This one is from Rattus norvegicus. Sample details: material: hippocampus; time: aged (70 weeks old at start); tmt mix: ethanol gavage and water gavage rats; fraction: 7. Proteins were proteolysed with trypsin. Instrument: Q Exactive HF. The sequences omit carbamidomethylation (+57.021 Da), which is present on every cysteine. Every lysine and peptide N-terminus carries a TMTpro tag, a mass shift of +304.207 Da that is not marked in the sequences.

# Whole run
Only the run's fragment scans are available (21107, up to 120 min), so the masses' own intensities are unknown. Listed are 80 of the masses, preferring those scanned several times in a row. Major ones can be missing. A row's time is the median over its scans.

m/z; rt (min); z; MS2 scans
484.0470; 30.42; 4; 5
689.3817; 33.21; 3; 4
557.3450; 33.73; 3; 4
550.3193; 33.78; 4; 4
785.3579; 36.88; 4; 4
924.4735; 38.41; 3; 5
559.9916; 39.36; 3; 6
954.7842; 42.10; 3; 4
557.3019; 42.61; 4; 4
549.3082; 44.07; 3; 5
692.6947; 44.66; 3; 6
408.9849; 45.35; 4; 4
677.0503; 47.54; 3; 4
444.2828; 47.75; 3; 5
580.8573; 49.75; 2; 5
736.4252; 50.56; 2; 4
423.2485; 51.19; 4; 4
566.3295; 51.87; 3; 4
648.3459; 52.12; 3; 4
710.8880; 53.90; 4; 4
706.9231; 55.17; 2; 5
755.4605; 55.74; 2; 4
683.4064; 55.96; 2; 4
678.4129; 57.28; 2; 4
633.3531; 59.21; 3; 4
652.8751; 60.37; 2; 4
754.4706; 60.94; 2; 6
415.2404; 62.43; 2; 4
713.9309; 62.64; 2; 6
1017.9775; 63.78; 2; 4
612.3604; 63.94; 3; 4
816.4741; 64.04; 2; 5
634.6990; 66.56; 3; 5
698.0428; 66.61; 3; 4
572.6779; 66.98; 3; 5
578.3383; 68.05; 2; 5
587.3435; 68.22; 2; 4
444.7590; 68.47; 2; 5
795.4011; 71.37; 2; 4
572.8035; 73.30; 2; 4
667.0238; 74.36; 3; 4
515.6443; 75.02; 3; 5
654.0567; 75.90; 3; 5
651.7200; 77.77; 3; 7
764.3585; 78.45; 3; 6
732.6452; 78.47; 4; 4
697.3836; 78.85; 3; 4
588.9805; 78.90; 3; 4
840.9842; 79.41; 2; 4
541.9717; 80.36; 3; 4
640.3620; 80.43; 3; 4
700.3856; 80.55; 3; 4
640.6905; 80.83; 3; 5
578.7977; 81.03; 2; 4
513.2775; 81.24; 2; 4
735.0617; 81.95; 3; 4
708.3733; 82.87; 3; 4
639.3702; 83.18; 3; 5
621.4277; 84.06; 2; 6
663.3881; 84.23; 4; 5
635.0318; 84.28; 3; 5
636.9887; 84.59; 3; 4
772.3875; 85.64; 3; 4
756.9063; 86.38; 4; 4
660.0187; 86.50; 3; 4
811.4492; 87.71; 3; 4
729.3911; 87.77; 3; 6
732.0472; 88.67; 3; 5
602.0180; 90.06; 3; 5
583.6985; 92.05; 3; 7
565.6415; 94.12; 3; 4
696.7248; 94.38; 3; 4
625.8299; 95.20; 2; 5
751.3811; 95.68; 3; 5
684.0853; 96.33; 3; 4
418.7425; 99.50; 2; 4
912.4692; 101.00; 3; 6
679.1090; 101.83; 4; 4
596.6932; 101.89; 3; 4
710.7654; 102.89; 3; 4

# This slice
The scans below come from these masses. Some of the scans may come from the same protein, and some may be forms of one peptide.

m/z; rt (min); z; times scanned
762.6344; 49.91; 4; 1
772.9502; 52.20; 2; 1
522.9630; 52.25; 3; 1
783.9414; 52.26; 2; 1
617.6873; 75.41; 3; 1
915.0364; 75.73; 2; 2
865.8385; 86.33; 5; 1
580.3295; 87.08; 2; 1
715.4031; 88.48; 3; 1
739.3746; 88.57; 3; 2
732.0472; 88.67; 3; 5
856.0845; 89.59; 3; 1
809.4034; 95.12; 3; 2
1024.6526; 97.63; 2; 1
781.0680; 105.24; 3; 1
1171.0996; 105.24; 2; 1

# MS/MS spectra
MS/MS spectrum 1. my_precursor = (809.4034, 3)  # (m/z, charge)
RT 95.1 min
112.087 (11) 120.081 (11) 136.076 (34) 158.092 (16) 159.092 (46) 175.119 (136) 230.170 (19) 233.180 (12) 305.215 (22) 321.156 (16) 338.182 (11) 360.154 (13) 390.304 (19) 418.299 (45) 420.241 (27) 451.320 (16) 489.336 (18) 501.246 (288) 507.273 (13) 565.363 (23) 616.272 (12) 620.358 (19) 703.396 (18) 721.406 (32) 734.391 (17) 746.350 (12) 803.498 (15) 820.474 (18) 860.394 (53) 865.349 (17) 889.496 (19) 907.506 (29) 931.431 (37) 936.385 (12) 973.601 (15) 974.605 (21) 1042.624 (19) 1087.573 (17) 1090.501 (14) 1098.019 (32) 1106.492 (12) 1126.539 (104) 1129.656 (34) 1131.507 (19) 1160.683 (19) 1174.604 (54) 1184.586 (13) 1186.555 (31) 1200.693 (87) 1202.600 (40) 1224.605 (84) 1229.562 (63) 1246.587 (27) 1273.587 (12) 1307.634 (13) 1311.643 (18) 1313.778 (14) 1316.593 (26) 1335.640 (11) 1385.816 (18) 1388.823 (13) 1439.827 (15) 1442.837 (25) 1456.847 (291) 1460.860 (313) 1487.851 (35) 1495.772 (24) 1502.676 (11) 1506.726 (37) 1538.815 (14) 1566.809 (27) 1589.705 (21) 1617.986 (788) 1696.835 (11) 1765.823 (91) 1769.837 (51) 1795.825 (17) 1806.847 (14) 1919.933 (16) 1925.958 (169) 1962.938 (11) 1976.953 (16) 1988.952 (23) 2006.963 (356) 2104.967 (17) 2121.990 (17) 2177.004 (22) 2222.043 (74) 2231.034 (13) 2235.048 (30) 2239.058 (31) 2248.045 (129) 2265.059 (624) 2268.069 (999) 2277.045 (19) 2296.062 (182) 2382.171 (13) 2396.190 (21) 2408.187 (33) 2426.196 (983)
Matches: none found

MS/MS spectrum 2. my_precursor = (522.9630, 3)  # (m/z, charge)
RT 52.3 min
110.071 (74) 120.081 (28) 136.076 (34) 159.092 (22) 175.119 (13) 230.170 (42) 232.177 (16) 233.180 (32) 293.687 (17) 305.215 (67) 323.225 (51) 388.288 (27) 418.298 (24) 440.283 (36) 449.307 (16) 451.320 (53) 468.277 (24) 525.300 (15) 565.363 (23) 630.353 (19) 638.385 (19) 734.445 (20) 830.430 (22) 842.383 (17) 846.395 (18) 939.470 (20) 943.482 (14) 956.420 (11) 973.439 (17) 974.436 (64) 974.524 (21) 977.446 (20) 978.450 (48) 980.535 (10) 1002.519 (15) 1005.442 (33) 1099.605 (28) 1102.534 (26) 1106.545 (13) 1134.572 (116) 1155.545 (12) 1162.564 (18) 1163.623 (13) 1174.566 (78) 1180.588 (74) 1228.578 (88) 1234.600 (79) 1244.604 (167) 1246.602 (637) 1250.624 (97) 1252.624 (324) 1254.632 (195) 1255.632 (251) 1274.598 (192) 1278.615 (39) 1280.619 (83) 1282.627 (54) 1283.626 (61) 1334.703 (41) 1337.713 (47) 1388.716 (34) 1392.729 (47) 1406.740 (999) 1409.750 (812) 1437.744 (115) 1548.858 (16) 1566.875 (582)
Matches:
#1 YGLVGGEGGK and a sodium ion in place of a proton (+21.982 Da), position not fixed by the fragments [0.40]
From: Tenascin-R (Tnr, Q05546), if the peptide is right
Assignments: 136.076 -> imm. Y; 305.215 -> whole tag; 440.283 -> a1; 451.320 -> y1; 468.277 -> b1; 525.300 -> b2; 565.363 -> y3; 638.385 -> b3; 830.430 -> y6; 974.524 -> a7; 1002.519 -> b7; 1099.605 -> y9; 1566.875 -> prec

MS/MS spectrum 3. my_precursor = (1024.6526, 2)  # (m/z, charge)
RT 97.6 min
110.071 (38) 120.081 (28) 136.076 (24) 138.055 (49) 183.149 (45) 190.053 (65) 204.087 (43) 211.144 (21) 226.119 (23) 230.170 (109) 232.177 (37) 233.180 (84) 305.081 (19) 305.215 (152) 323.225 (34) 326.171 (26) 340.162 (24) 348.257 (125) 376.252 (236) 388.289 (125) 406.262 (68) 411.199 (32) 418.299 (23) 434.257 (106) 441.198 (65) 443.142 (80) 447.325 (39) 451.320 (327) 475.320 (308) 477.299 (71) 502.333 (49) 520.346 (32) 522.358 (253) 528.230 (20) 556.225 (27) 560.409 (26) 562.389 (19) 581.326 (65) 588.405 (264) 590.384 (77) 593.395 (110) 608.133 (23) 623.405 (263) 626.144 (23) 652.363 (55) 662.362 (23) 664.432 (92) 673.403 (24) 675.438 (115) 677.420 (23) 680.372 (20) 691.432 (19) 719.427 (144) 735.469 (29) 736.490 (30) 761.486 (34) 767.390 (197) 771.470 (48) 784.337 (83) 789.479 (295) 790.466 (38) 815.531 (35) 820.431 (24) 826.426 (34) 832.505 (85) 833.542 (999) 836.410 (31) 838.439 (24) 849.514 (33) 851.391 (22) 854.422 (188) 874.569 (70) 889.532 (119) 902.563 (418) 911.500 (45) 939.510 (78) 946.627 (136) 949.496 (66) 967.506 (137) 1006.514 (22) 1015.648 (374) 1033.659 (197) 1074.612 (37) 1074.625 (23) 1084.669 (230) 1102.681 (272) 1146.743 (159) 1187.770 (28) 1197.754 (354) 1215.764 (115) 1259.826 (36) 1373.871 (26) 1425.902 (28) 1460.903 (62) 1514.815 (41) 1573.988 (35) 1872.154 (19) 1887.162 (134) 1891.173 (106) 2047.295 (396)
Matches:
#1 AVISNILSLPITAK [0.99]
From: Tenascin-R (Tnr, Q05546)
Assignments: 183.149 -> internal LP-28; 211.144 -> internal LP; 305.215 -> whole tag; 348.257 -> a1; 376.252 -> b1; 447.325 -> a2; 451.320 -> y1; 475.320 -> b2; 522.358 -> y2; 560.409 -> a3; 588.405 -> b3; 623.405 -> y3; 675.438 -> b4; 736.490 -> y4; 761.486 -> a5; 771.470 -> b5-18; 789.479 -> b5; 815.531 -> y5-18; 833.542 -> y5; 874.569 -> a6; 902.563 -> b6; 946.627 -> y6; 1015.648 -> b7; 1033.659 -> y7; 1084.669 -> b8-18; 1102.681 -> b8; 1146.743 -> y8; 1187.770 -> a9; 1197.754 -> b9-18; 1215.764 -> b9; 1259.826 -> y9; 1373.871 -> y10; 1425.902 -> b11; 1460.903 -> y11; 1573.988 -> y12

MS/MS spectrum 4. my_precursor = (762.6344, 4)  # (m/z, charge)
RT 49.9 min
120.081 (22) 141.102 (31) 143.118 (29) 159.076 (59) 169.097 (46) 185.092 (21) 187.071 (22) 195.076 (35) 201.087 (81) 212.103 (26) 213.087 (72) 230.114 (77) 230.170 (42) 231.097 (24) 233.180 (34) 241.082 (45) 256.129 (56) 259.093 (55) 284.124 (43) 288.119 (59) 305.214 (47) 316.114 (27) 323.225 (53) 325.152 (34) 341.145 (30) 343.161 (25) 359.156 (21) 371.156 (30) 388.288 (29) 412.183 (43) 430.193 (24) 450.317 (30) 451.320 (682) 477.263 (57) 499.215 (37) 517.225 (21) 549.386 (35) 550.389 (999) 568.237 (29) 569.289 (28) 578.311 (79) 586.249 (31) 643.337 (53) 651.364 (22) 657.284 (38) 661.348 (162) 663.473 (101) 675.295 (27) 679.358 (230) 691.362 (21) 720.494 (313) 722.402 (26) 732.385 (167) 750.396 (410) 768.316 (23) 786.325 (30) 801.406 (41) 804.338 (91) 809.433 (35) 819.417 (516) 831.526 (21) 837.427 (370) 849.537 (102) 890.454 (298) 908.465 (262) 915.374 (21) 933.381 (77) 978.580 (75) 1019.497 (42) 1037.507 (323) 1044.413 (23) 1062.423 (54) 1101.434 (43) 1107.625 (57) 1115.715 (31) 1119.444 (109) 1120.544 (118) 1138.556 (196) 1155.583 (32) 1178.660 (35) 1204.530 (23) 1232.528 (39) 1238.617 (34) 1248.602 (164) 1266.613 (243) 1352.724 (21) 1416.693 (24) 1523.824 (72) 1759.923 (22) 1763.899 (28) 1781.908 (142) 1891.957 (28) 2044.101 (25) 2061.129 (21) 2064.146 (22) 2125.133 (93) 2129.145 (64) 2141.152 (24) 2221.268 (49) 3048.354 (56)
Matches:
#1 GDTTASAETQPASSSSSAEEEGIVK [0.99]
From: Ribosomal protein S6 kinase (Rps6ka2, A0A8I6AWJ2)
Assignments: 141.102 -> internal PA-28; 159.076 -> internal AS; 169.097 -> internal PA; 187.071 -> internal EG; 201.087 -> internal AE; 212.103 -> internal TQ-18; 213.087 -> internal ET-18; 230.114 -> internal TQ; 231.097 -> internal ET; 241.082 -> internal EE-18; 256.129 -> internal PAS; 259.093 -> internal EE; 288.119 -> internal SAE; 305.214 -> whole tag; 316.114 -> internal EEG; 341.145 -> internal ETQ-18; 343.161 -> internal PASS; 359.156 -> internal ETQ; 430.193 -> internal AETQ; 451.320 -> y1; 477.263 -> b2; 517.225 -> internal PASSSS; 550.389 -> y2; 578.311 -> b3; 651.364 -> a4; 661.348 -> b4-18; 663.473 -> y3; 679.358 -> b4; 720.494 -> y4; 722.402 -> a5; 732.385 -> b5-18; 750.396 -> b5; 809.433 -> a6; 819.417 -> b6-18; 831.526 -> y5-18; 837.427 -> b6; 849.537 -> y5; 890.454 -> b7-18; 908.465 -> b7; 978.580 -> y6; 1019.497 -> b8-18; 1037.507 -> b8; 1107.625 -> y7; 1120.544 -> b9-18; 1138.556 -> b9; 1178.660 -> y8; 1238.617 -> a10; 1248.602 -> b10-18; 1266.613 -> b10; 1352.724 -> y10; 1416.693 -> b12-18; 1763.899 -> y15-18; 1781.908 -> y15; 1891.957 -> y16-18

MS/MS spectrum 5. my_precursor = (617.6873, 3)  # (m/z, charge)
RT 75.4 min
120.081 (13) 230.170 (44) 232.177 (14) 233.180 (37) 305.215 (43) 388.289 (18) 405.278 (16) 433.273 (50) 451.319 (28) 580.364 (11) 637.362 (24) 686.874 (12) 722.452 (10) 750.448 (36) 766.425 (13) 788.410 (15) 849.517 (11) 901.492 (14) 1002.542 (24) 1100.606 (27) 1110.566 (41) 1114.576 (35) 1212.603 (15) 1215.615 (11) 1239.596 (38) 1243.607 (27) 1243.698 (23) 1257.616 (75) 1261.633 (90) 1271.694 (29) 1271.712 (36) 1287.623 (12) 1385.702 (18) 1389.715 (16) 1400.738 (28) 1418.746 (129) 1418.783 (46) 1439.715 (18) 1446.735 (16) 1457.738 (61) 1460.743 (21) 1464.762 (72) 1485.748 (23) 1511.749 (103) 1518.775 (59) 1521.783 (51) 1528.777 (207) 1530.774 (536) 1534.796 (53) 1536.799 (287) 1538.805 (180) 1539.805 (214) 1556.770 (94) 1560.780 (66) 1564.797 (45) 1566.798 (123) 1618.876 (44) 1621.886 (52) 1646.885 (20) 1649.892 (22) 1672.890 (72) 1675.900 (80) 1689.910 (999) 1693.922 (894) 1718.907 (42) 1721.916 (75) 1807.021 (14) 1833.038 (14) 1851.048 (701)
Matches:
#1 QFGIVTIGEEK and a sodium ion in place of a proton (+21.982 Da), position not fixed by the fragments [0.40]
From: Neuronal membrane glycoprotein M6-a (Gpm6a, Q812E9), if the peptide is right
Assignments: 120.081 -> imm. F; 305.215 -> whole tag; 405.278 -> a1; 433.273 -> b1; 451.319 -> y1; 580.364 -> y2; 637.362 -> b3; 722.452 -> a4; 750.448 -> b4; 788.410 -> y4; 849.517 -> b5; 901.492 -> y5; 1002.542 -> y6; 1243.698 -> a9; 1271.694 -> b9; 1271.712 -> y9; 1400.738 -> b10; 1418.783 -> y10; 1851.048 -> prec

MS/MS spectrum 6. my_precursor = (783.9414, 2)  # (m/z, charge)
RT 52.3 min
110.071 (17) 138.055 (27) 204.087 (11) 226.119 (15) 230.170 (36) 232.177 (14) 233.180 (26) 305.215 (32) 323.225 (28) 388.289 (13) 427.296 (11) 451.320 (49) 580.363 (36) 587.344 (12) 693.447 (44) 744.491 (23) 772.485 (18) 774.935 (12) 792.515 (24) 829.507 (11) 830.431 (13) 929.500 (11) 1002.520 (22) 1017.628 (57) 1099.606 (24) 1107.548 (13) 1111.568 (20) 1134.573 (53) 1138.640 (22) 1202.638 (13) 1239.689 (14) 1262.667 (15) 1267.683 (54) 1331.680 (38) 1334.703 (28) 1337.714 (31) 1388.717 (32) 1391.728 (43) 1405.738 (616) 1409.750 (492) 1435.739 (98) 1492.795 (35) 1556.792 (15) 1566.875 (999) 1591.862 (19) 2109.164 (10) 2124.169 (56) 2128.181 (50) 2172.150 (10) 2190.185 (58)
Matches:
#1 YGLVGGEGGK and a sodium ion in place of a proton (+21.982 Da), position not fixed by the fragments [0.40]
From: Tenascin-R (Tnr, Q05546), if the peptide is right
Assignments: 305.215 -> whole tag; 451.320 -> y1; 774.935 -> prec-18(2+); 830.431 -> y6; 929.500 -> y7; 1002.520 -> b7; 1099.606 -> y9; 1566.875 -> prec

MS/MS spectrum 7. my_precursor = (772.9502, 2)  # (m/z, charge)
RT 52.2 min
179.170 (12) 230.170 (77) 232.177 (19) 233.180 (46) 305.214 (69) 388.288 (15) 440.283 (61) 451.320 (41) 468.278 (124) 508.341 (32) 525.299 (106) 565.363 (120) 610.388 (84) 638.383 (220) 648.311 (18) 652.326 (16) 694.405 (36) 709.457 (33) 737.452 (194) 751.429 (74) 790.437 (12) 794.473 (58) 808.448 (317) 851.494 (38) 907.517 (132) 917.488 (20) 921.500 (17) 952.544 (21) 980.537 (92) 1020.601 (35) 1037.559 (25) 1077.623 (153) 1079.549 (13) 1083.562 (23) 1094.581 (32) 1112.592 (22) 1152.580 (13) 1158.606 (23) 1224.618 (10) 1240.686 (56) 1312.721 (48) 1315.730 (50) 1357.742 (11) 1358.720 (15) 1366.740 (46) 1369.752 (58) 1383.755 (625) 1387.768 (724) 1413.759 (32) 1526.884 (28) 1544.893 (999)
Matches:
#1 YGLVGGEGGK [0.99]
From: Tenascin-R (Tnr, Q05546)
Assignments: 305.214 -> whole tag; 440.283 -> a1; 451.320 -> y1; 468.278 -> b1; 508.341 -> y2; 525.299 -> b2; 565.363 -> y3; 610.388 -> a3; 638.383 -> b3; 694.405 -> y4; 709.457 -> a4; 737.452 -> b4; 751.429 -> y5; 790.437 -> y6-18; 794.473 -> b5; 808.448 -> y6; 851.494 -> b6; 907.517 -> y7; 952.544 -> a7; 980.537 -> b7; 1020.601 -> y8; 1037.559 -> b8; 1077.623 -> y9; 1094.581 -> b9; 1544.893 -> prec

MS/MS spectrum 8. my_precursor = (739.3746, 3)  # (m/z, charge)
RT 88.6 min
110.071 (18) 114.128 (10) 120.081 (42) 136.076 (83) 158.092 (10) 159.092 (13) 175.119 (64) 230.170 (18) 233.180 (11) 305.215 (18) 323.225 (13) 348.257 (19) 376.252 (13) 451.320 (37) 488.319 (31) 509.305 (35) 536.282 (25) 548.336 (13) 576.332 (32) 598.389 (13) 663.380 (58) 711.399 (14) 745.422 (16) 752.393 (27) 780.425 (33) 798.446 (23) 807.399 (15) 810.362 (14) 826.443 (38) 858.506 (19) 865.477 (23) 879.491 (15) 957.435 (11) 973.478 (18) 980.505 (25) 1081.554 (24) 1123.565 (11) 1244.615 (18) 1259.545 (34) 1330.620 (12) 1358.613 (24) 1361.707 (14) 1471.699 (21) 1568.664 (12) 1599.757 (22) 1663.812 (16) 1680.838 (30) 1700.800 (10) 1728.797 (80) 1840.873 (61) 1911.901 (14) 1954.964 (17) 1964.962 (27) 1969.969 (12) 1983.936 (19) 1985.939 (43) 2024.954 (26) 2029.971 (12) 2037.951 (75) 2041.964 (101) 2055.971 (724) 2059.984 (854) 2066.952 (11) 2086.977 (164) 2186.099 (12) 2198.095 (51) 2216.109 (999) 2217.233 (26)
Matches: not identified

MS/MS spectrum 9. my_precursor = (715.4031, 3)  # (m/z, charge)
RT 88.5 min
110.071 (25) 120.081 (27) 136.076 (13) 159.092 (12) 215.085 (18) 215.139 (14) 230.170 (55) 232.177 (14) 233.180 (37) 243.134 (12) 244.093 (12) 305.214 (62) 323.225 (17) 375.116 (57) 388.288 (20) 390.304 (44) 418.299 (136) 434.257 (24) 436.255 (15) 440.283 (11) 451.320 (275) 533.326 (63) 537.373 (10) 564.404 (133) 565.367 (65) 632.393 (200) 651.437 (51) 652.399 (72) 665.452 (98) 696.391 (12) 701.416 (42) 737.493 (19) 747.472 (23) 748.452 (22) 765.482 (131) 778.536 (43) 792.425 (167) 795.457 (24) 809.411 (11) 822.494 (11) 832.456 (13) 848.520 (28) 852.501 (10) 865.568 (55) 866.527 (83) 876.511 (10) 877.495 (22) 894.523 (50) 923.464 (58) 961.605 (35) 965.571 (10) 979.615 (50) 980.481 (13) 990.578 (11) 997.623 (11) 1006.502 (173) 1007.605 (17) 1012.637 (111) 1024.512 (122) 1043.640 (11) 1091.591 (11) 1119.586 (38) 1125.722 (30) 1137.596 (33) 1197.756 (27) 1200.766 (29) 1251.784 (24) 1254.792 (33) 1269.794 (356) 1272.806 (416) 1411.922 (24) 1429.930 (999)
Matches:
#1 EVVCMTLLENSIK [0.99]
From: Endonuclease/exonuclease/phosphatase family domain-containing protein 1 (Eepd1, Q5XI74)
Assignments: 305.214 -> whole tag; 434.257 -> b1; 451.320 -> y1; 533.326 -> b2; 564.404 -> y2; 632.393 -> b3; 651.437 -> y3; 747.472 -> y4-18; 748.452 -> y4-17; 765.482 -> y4; 792.425 -> b4; 876.511 -> y5-18; 877.495 -> y5-17; 894.523 -> y5; 923.464 -> b5; 990.578 -> y6-17; 1006.502 -> b6-18; 1007.605 -> y6; 1024.512 -> b6; 1119.586 -> b7-18; 1137.596 -> b7

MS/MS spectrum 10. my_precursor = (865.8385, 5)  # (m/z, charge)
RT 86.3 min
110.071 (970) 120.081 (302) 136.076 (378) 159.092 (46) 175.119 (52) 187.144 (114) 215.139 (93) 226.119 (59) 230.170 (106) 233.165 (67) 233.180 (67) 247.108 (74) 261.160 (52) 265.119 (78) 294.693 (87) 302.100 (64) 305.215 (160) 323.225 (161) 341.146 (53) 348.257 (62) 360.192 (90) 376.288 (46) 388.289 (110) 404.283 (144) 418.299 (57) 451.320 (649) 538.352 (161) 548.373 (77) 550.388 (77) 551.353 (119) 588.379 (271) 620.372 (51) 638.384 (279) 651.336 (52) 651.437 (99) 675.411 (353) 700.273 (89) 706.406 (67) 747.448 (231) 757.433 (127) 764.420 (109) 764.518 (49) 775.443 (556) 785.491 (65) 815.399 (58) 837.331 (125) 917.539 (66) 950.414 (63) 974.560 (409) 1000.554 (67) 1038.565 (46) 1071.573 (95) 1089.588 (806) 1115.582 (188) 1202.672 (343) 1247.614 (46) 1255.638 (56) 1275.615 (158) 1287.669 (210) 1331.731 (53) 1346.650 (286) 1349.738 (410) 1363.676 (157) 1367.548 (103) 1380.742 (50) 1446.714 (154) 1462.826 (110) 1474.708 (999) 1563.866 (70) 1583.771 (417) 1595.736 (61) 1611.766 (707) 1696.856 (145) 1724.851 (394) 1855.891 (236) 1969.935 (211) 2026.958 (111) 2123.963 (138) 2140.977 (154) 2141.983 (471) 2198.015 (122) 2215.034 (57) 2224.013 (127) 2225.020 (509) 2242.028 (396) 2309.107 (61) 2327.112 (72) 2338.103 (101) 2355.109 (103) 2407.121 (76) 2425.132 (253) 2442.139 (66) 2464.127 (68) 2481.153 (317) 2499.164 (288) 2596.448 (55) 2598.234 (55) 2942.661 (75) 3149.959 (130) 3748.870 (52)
Matches:
#1 VFSHPQDCAQHLMNGDTLSGVYTIFLN[Deamidated]GELSHK [0.99]
From: Tenascin-R (Tnr, Q05546)
Assignments: 110.071 -> imm. H; 120.081 -> imm. F; 136.076 -> imm. Y; 187.144 -> internal TL-28; 215.139 -> internal TL; 226.119 -> internal PQ; 233.165 -> internal IF-28; 247.108 -> internal YT-18; 261.160 -> internal IF; 265.119 -> internal YT; 294.693 -> y2(2+); 302.100 -> internal N[Deamidated]GE; 305.215 -> whole tag; 341.146 -> internal PQD; 376.288 -> a1; 404.283 -> b1; 451.320 -> y1; 551.353 -> b2; 588.379 -> y2; 620.372 -> b3-18; 638.384 -> b3; 675.411 -> y3; 700.273 -> internal PQDCAQ; 747.448 -> a4; 757.433 -> b4-18; 775.443 -> b4; 917.539 -> y5; 974.560 -> y6; 1000.554 -> b6; 1071.573 -> y7-18; 1089.588 -> y7; 1115.582 -> b7; 1202.672 -> y8; 1247.614 -> a8; 1275.615 -> b8; 1331.731 -> y9-18; 1346.650 -> b9; 1349.738 -> y9; 1446.714 -> a10; 1462.826 -> y10; 1474.708 -> b10; 1563.866 -> y11; 1583.771 -> a11; 1611.766 -> b11; 1696.856 -> a12; 1724.851 -> b12; 1855.891 -> b13; 1969.935 -> b14; 2026.958 -> b15; 2123.963 -> b16-18; 2141.983 -> b16; 2225.020 -> b17-18; 2338.103 -> b18-18; 2425.132 -> b19-18

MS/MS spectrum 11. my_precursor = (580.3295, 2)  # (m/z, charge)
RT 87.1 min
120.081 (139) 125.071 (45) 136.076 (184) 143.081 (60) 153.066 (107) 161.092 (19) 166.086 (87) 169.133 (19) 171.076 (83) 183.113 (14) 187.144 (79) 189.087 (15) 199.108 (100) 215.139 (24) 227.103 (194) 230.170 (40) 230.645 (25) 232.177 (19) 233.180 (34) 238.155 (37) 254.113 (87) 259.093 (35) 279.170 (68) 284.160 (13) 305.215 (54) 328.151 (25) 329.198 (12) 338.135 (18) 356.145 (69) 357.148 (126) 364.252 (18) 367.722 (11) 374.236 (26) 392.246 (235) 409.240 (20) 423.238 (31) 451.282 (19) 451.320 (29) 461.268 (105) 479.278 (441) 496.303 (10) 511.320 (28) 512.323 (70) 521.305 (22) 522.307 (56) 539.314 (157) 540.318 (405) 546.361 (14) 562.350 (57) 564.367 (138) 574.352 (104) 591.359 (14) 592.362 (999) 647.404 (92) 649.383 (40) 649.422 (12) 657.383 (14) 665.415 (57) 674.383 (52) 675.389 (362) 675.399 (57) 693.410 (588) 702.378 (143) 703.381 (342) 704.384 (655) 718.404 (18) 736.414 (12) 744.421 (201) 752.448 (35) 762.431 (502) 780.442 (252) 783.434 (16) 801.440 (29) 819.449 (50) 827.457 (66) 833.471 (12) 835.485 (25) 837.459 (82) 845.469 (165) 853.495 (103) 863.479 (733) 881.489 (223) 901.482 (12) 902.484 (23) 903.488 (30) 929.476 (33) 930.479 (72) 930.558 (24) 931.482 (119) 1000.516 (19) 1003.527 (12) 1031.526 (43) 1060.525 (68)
Matches:
#1 SSLTSTIF [0.99]
From: Tenascin-R (Tnr, Q05546)
Assignments: 120.081 -> imm. F; 161.092 -> internal TS-28; 166.086 -> y1; 171.076 -> internal TS-18; 187.144 -> internal LT-28; 189.087 -> internal TS; 215.139 -> internal LT; 279.170 -> y2; 305.215 -> whole tag; 364.252 -> a1; 392.246 -> b1; 451.282 -> a2; 461.268 -> b2-18; 479.278 -> b2; 564.367 -> a3; 574.352 -> b3-18; 592.362 -> b3; 665.415 -> a4; 675.399 -> b4-18; 693.410 -> b4; 752.448 -> a5; 762.431 -> b5-18; 780.442 -> b5; 853.495 -> a6; 863.479 -> b6-18; 881.489 -> b6

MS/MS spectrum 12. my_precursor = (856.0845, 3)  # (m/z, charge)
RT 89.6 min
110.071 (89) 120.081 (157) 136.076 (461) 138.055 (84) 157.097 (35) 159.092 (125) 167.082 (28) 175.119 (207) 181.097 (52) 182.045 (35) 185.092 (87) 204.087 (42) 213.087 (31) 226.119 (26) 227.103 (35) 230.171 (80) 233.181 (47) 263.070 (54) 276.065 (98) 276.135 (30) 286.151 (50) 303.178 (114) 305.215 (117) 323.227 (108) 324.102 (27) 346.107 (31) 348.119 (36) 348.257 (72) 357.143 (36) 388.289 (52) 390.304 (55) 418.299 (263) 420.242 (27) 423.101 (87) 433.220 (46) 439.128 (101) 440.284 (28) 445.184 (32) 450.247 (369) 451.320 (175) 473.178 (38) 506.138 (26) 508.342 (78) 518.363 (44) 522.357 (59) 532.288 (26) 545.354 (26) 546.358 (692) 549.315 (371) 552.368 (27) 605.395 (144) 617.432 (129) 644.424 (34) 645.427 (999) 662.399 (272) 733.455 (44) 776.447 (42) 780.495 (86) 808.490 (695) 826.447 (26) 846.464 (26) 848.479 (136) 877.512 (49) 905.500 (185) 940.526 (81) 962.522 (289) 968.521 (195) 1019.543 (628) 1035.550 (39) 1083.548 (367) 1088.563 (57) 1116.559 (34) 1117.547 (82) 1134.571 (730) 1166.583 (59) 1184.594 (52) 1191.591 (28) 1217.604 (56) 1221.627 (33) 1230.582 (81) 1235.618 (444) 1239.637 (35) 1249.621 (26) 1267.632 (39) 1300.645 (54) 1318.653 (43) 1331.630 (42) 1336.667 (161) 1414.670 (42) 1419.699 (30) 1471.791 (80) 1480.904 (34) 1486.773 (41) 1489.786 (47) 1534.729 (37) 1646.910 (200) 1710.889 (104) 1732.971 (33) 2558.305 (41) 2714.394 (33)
Matches:
#1 LQVYCDM[Oxidation]TTDGGGWIVFQR [0.99]
From: Tenascin-R (Tnr, Q05546)
Assignments: 120.081 -> imm. F; 136.076 -> imm. Y; 159.092 -> imm. W; 175.119 -> y1; 263.070 -> internal DM[Oxidation]; 276.065 -> internal CD; 276.135 -> internal FQ; 286.151 -> y2-17; 303.178 -> y2; 305.215 -> whole tag; 324.102 -> internal YC; 390.304 -> a1; 418.299 -> b1; 423.101 -> internal CDM[Oxidation]; 433.220 -> y3-17; 439.128 -> internal YCD; 450.247 -> y3; 518.363 -> a2; 532.288 -> y4-17; 546.358 -> b2; 549.315 -> y4; 617.432 -> a3; 645.427 -> b3; 662.399 -> y5; 780.495 -> a4; 808.490 -> b4; 848.479 -> y6; 905.500 -> y7; 940.526 -> a5; 962.522 -> y8; 968.521 -> b5; 1019.543 -> y9; 1083.548 -> b6; 1116.559 -> y10-18; 1117.547 -> y10-17; 1134.571 -> y10; 1166.583 -> b7-64; 1217.604 -> y11-18; 1230.582 -> b7; 1235.618 -> y11; 1267.632 -> b8-64; 1318.653 -> y12-18; 1331.630 -> b8; 1336.667 -> y12; 1414.670 -> b9-18; 1419.699 -> y13-64; 1534.729 -> y14-64

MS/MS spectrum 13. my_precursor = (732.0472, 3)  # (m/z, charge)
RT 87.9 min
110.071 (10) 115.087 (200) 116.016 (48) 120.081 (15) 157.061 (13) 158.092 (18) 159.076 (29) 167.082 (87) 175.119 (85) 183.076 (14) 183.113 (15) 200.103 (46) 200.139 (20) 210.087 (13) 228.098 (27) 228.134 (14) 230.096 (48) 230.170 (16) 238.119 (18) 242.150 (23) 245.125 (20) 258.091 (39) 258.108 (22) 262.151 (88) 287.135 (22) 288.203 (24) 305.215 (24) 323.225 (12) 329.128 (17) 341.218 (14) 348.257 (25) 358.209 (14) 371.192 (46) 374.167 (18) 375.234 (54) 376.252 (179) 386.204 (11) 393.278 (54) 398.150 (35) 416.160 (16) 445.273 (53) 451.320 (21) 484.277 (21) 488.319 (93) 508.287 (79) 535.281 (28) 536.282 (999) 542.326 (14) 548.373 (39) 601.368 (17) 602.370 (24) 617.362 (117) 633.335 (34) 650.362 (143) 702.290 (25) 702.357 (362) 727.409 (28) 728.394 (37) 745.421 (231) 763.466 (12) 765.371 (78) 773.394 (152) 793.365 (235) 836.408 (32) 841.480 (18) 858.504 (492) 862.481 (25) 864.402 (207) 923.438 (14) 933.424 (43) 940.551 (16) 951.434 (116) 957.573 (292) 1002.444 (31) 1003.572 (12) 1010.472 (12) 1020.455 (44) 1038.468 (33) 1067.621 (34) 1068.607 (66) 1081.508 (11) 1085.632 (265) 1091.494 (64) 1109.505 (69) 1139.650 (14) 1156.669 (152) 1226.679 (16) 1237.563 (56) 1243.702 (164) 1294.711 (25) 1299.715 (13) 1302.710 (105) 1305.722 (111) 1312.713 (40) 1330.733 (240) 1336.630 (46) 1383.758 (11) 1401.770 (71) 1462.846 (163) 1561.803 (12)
Matches:
#1 ACPCASSAQVLQELLSR [0.99]
From: Tenascin-R (Tnr, Q05546)
Assignments: 158.092 -> y1-17; 159.076 -> internal AS; 175.119 -> y1; 200.103 -> internal AQ; 200.139 -> internal QV-28; 228.134 -> internal QV; 230.096 -> internal CP-28; 242.150 -> internal LQ; 245.125 -> y2-17; 258.091 -> internal CP; 258.108 -> internal QE; 262.151 -> y2; 287.135 -> internal SAQ; 305.215 -> whole tag; 329.128 -> internal PCA; 341.218 -> internal QVL; 348.257 -> a1; 358.209 -> y3-17; 371.192 -> internal LQE; 374.167 -> internal SSAQ; 375.234 -> y3; 376.252 -> b1; 386.204 -> internal SAQV; 416.160 -> internal PCAS; 484.277 -> internal LQEL; 488.319 -> y4; 508.287 -> a2; 536.282 -> b2; 617.362 -> y5; 633.335 -> b3; 727.409 -> y6-18; 728.394 -> y6-17; 745.421 -> y6; 765.371 -> a4; 793.365 -> b4; 836.408 -> a5; 841.480 -> y7-17; 858.504 -> y7; 864.402 -> b5; 923.438 -> a6; 933.424 -> b6-18; 940.551 -> y8-17; 951.434 -> b6; 957.573 -> y8; 1010.472 -> a7; 1020.455 -> b7-18; 1038.468 -> b7; 1067.621 -> y9-18; 1068.607 -> y9-17; 1081.508 -> a8; 1085.632 -> y9; 1091.494 -> b8-18; 1109.505 -> b8; 1139.650 -> y10-17; 1156.669 -> y10; 1226.679 -> y11-17; 1237.563 -> b9; 1243.702 -> y11; 1312.713 -> y12-18; 1330.733 -> y12; 1336.630 -> b10; 1383.758 -> y13-18; 1401.770 -> y13; 1561.803 -> y14

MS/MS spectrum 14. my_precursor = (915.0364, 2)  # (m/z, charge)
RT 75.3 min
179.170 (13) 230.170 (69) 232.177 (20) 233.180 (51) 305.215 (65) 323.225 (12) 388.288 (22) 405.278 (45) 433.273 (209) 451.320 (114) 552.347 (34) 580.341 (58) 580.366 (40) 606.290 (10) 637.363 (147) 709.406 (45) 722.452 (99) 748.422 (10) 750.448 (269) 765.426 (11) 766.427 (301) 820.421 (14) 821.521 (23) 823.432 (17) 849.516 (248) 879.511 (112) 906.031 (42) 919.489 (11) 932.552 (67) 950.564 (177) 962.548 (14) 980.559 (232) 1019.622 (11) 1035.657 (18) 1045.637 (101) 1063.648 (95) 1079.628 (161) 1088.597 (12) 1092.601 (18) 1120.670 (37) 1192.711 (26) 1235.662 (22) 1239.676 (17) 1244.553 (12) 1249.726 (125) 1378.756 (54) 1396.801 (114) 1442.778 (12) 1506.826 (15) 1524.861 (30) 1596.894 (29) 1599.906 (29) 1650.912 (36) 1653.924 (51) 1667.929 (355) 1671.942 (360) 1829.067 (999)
Matches:
#1 QFGIVTIGEEK [0.99]
From: Neuronal membrane glycoprotein M6-a (Gpm6a, Q812E9)
Assignments: 305.215 -> whole tag; 405.278 -> a1; 433.273 -> b1; 451.320 -> y1; 552.347 -> a2; 580.341 -> b2; 580.366 -> y2; 637.363 -> b3; 709.406 -> y3; 722.452 -> a4; 748.422 -> y4-18; 750.448 -> b4; 766.427 -> y4; 821.521 -> a5; 849.516 -> b5; 879.511 -> y5; 906.031 -> prec-18(2+); 932.552 -> b6-18; 950.564 -> b6; 962.548 -> y6-18; 980.559 -> y6; 1035.657 -> a7; 1045.637 -> b7-18; 1063.648 -> b7; 1079.628 -> y7; 1120.670 -> b8; 1192.711 -> y8; 1378.756 -> b10; 1396.801 -> y10; 1829.067 -> prec

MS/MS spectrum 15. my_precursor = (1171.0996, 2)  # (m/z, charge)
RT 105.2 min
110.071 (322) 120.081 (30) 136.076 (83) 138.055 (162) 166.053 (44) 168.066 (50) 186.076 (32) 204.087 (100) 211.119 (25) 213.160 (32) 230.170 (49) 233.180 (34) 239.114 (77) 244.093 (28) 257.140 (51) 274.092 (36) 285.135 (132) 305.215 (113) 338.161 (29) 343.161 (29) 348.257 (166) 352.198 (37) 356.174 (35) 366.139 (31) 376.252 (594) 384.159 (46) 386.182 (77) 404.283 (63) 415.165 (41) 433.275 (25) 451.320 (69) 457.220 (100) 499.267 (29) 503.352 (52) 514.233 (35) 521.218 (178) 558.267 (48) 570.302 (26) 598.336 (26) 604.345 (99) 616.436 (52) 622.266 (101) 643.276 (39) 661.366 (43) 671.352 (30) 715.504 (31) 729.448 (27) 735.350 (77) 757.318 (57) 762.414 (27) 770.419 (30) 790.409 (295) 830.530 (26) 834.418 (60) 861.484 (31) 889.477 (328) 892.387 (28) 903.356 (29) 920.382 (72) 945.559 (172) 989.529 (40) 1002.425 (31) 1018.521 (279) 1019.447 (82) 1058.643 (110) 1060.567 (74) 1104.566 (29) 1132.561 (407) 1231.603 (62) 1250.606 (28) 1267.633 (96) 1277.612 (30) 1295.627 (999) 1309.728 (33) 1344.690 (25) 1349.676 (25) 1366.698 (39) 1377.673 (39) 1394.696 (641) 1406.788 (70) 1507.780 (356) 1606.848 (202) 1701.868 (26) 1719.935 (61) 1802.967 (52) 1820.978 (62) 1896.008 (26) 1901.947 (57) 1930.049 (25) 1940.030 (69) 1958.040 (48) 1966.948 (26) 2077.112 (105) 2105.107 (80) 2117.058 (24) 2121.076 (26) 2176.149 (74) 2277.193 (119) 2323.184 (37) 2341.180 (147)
Matches:
#1 APMGEVENYVIVLTHFAM[Oxidation] [0.99]
From: Tenascin-R (Tnr, Q05546)
Assignments: 110.071 -> imm. H; 120.081 -> imm. F; 136.076 -> imm. Y; 166.053 -> y1; 211.119 -> internal TH-28; 213.160 -> internal VI; 239.114 -> internal TH; 244.093 -> internal EN; 257.140 -> internal HF-28; 285.135 -> internal HF; 305.215 -> whole tag; 343.161 -> internal VEN; 348.257 -> a1; 352.198 -> internal LTH; 356.174 -> internal HFA; 376.252 -> b1; 384.159 -> y3; 386.182 -> internal THF; 415.165 -> internal PMGE; 457.220 -> y4-64; 499.267 -> internal LTHF; 514.233 -> internal PMGEV; 521.218 -> y4; 558.267 -> y5-64; 604.345 -> b3; 622.266 -> y5; 643.276 -> internal PMGEVE; 661.366 -> b4; 671.352 -> y6-64; 735.350 -> y6; 762.414 -> a5; 770.419 -> y7-64; 790.409 -> b5; 834.418 -> y7; 861.484 -> a6; 889.477 -> b6; 1018.521 -> b7; 1104.566 -> a8; 1132.561 -> b8; 1267.633 -> a9; 1277.612 -> b9-18; 1295.627 -> b9; 1366.698 -> a10; 1377.673 -> b10-17; 1394.696 -> b10; 1507.780 -> b11; 1606.848 -> b12; 1719.935 -> b13; 1802.967 -> b14-18; 1820.978 -> b14; 1901.947 -> y17-64; 1930.049 -> a15; 1940.030 -> b15-18; 1958.040 -> b15; 2077.112 -> a16; 2105.107 -> b16; 2176.149 -> b17; 2341.180 -> prec

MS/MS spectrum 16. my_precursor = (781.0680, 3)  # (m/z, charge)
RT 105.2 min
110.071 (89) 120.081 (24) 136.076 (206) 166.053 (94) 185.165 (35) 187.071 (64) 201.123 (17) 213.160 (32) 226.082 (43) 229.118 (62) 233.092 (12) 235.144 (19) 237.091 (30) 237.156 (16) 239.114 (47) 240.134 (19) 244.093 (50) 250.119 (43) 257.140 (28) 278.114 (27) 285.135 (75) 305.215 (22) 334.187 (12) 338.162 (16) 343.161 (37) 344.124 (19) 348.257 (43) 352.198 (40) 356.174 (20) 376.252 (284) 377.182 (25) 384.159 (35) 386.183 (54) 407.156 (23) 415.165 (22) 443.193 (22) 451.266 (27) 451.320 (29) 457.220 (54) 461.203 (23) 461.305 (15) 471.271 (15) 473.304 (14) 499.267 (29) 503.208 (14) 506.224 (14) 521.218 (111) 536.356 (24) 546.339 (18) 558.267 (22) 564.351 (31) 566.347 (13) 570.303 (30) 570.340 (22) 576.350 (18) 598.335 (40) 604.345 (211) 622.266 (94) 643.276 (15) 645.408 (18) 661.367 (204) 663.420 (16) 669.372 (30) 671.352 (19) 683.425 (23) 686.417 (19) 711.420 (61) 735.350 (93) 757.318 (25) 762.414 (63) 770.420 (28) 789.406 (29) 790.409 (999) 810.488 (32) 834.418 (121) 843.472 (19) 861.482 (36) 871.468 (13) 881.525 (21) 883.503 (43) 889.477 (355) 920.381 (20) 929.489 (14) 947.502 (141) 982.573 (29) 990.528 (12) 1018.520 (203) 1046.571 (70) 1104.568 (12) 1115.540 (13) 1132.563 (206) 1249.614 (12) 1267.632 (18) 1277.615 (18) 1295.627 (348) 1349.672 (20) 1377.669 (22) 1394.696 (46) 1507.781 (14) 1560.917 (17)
Same neutral mass as scan 15, at another charge and at about the same time. The peaks in common include that scan's b10, b11, y1, y3, y4, y5, y6 and y7.
Matches:
#1 APMGEVENYVIVLTHFAM[Oxidation] [0.99]
From: Tenascin-R (Tnr, Q05546)
Assignments: 110.071 -> imm. H; 120.081 -> imm. F; 136.076 -> imm. Y; 166.053 -> y1; 185.165 -> internal VI-28; 187.071 -> internal GE; 201.123 -> internal EV-28; 213.160 -> internal VI; 226.082 -> internal EN-18; 229.118 -> internal EV; 237.091 -> y2; 239.114 -> internal TH; 244.093 -> internal EN; 250.119 -> internal NY-28; 257.140 -> internal HF-28; 278.114 -> internal NY; 285.135 -> internal HF; 305.215 -> whole tag; 334.187 -> internal LTH-18; 343.161 -> internal VEN; 348.257 -> a1; 352.198 -> internal LTH; 356.174 -> internal HFA; 376.252 -> b1; 377.182 -> internal NYV; 384.159 -> y3; 386.183 -> internal THF; 407.156 -> internal ENY; 415.165 -> internal PMGE; 451.266 -> internal VLTH; 457.220 -> y4-64; 473.304 -> b2; 499.267 -> internal LTHF; 503.208 -> y4-18; 506.224 -> internal VENY; 521.218 -> y4; 558.267 -> y5-64; 576.350 -> a3; 604.345 -> b3; 622.266 -> y5; 643.276 -> internal PMGEVE; 661.367 -> b4; 671.352 -> y6-64; 735.350 -> y6; 762.414 -> a5; 770.420 -> y7-64; 790.409 -> b5; 834.418 -> y7; 861.482 -> a6; 871.468 -> b6-18; 883.503 -> y8-64; 889.477 -> b6; 929.489 -> y8-18; 947.502 -> y8; 982.573 -> y9-64; 990.528 -> a7; 1018.520 -> b7; 1046.571 -> y9; 1104.568 -> a8; 1115.540 -> b8-17; 1132.563 -> b8; 1267.632 -> a9; 1277.615 -> b9-18; 1295.627 -> b9; 1377.669 -> b10-17; 1394.696 -> b10; 1507.781 -> b11

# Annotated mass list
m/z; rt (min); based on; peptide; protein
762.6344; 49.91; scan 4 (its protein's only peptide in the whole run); GDTTASAETQPASSSSSAEEEGIVK; Rps6ka2 (rests on one peptide)
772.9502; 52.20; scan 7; YGLVGGEGGK; Tnr
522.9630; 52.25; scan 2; YGLVGGEGGK with a sodium ion in place of a proton (+21.982 Da); the site is not settled (only a guess); Tnr, if the peptide is right
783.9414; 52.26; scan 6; YGLVGGEGGK and a sodium ion in place of a proton (+21.982 Da), position not fixed by the fragments (only a guess); Tnr, if the peptide is right
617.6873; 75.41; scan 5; QFGIVTIGEEK with a sodium ion in place of a proton (+21.982 Da) (unlocalised) (only a guess); Gpm6a, if the peptide is right
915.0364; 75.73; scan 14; QFGIVTIGEEK; Gpm6a
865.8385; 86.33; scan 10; VFSHPQDCAQHLMNGDTLSGVYTIFLN[Deamidated]GELSHK; Tnr
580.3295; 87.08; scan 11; SSLTSTIF; Tnr
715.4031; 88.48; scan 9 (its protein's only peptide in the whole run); EVVCMTLLENSIK; Eepd1 (rests on one peptide)
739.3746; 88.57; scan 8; unknown; -
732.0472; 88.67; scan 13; ACPCASSAQVLQELLSR; Tnr
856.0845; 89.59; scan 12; LQVYCDM[Oxidation]TTDGGGWIVFQR; Tnr
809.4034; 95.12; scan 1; unknown; -
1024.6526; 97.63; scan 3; AVISNILSLPITAK; Tnr
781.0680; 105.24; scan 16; APMGEVENYVIVLTHFAM[Oxidation]; Tnr
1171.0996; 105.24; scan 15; APMGEVENYVIVLTHFAM[Oxidation]; Tnr

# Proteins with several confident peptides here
- Scans 3, 7, 10, 11, 12, 13, 15 and 16: 7 peptides of Tenascin-R (Tnr, Q05546). These scans cover residues 124-140, 396-409, 537-546, 973-990, 1116-1123 and 1129-1180 of its 1356 residues. Scans 2 and 6 may belong here too.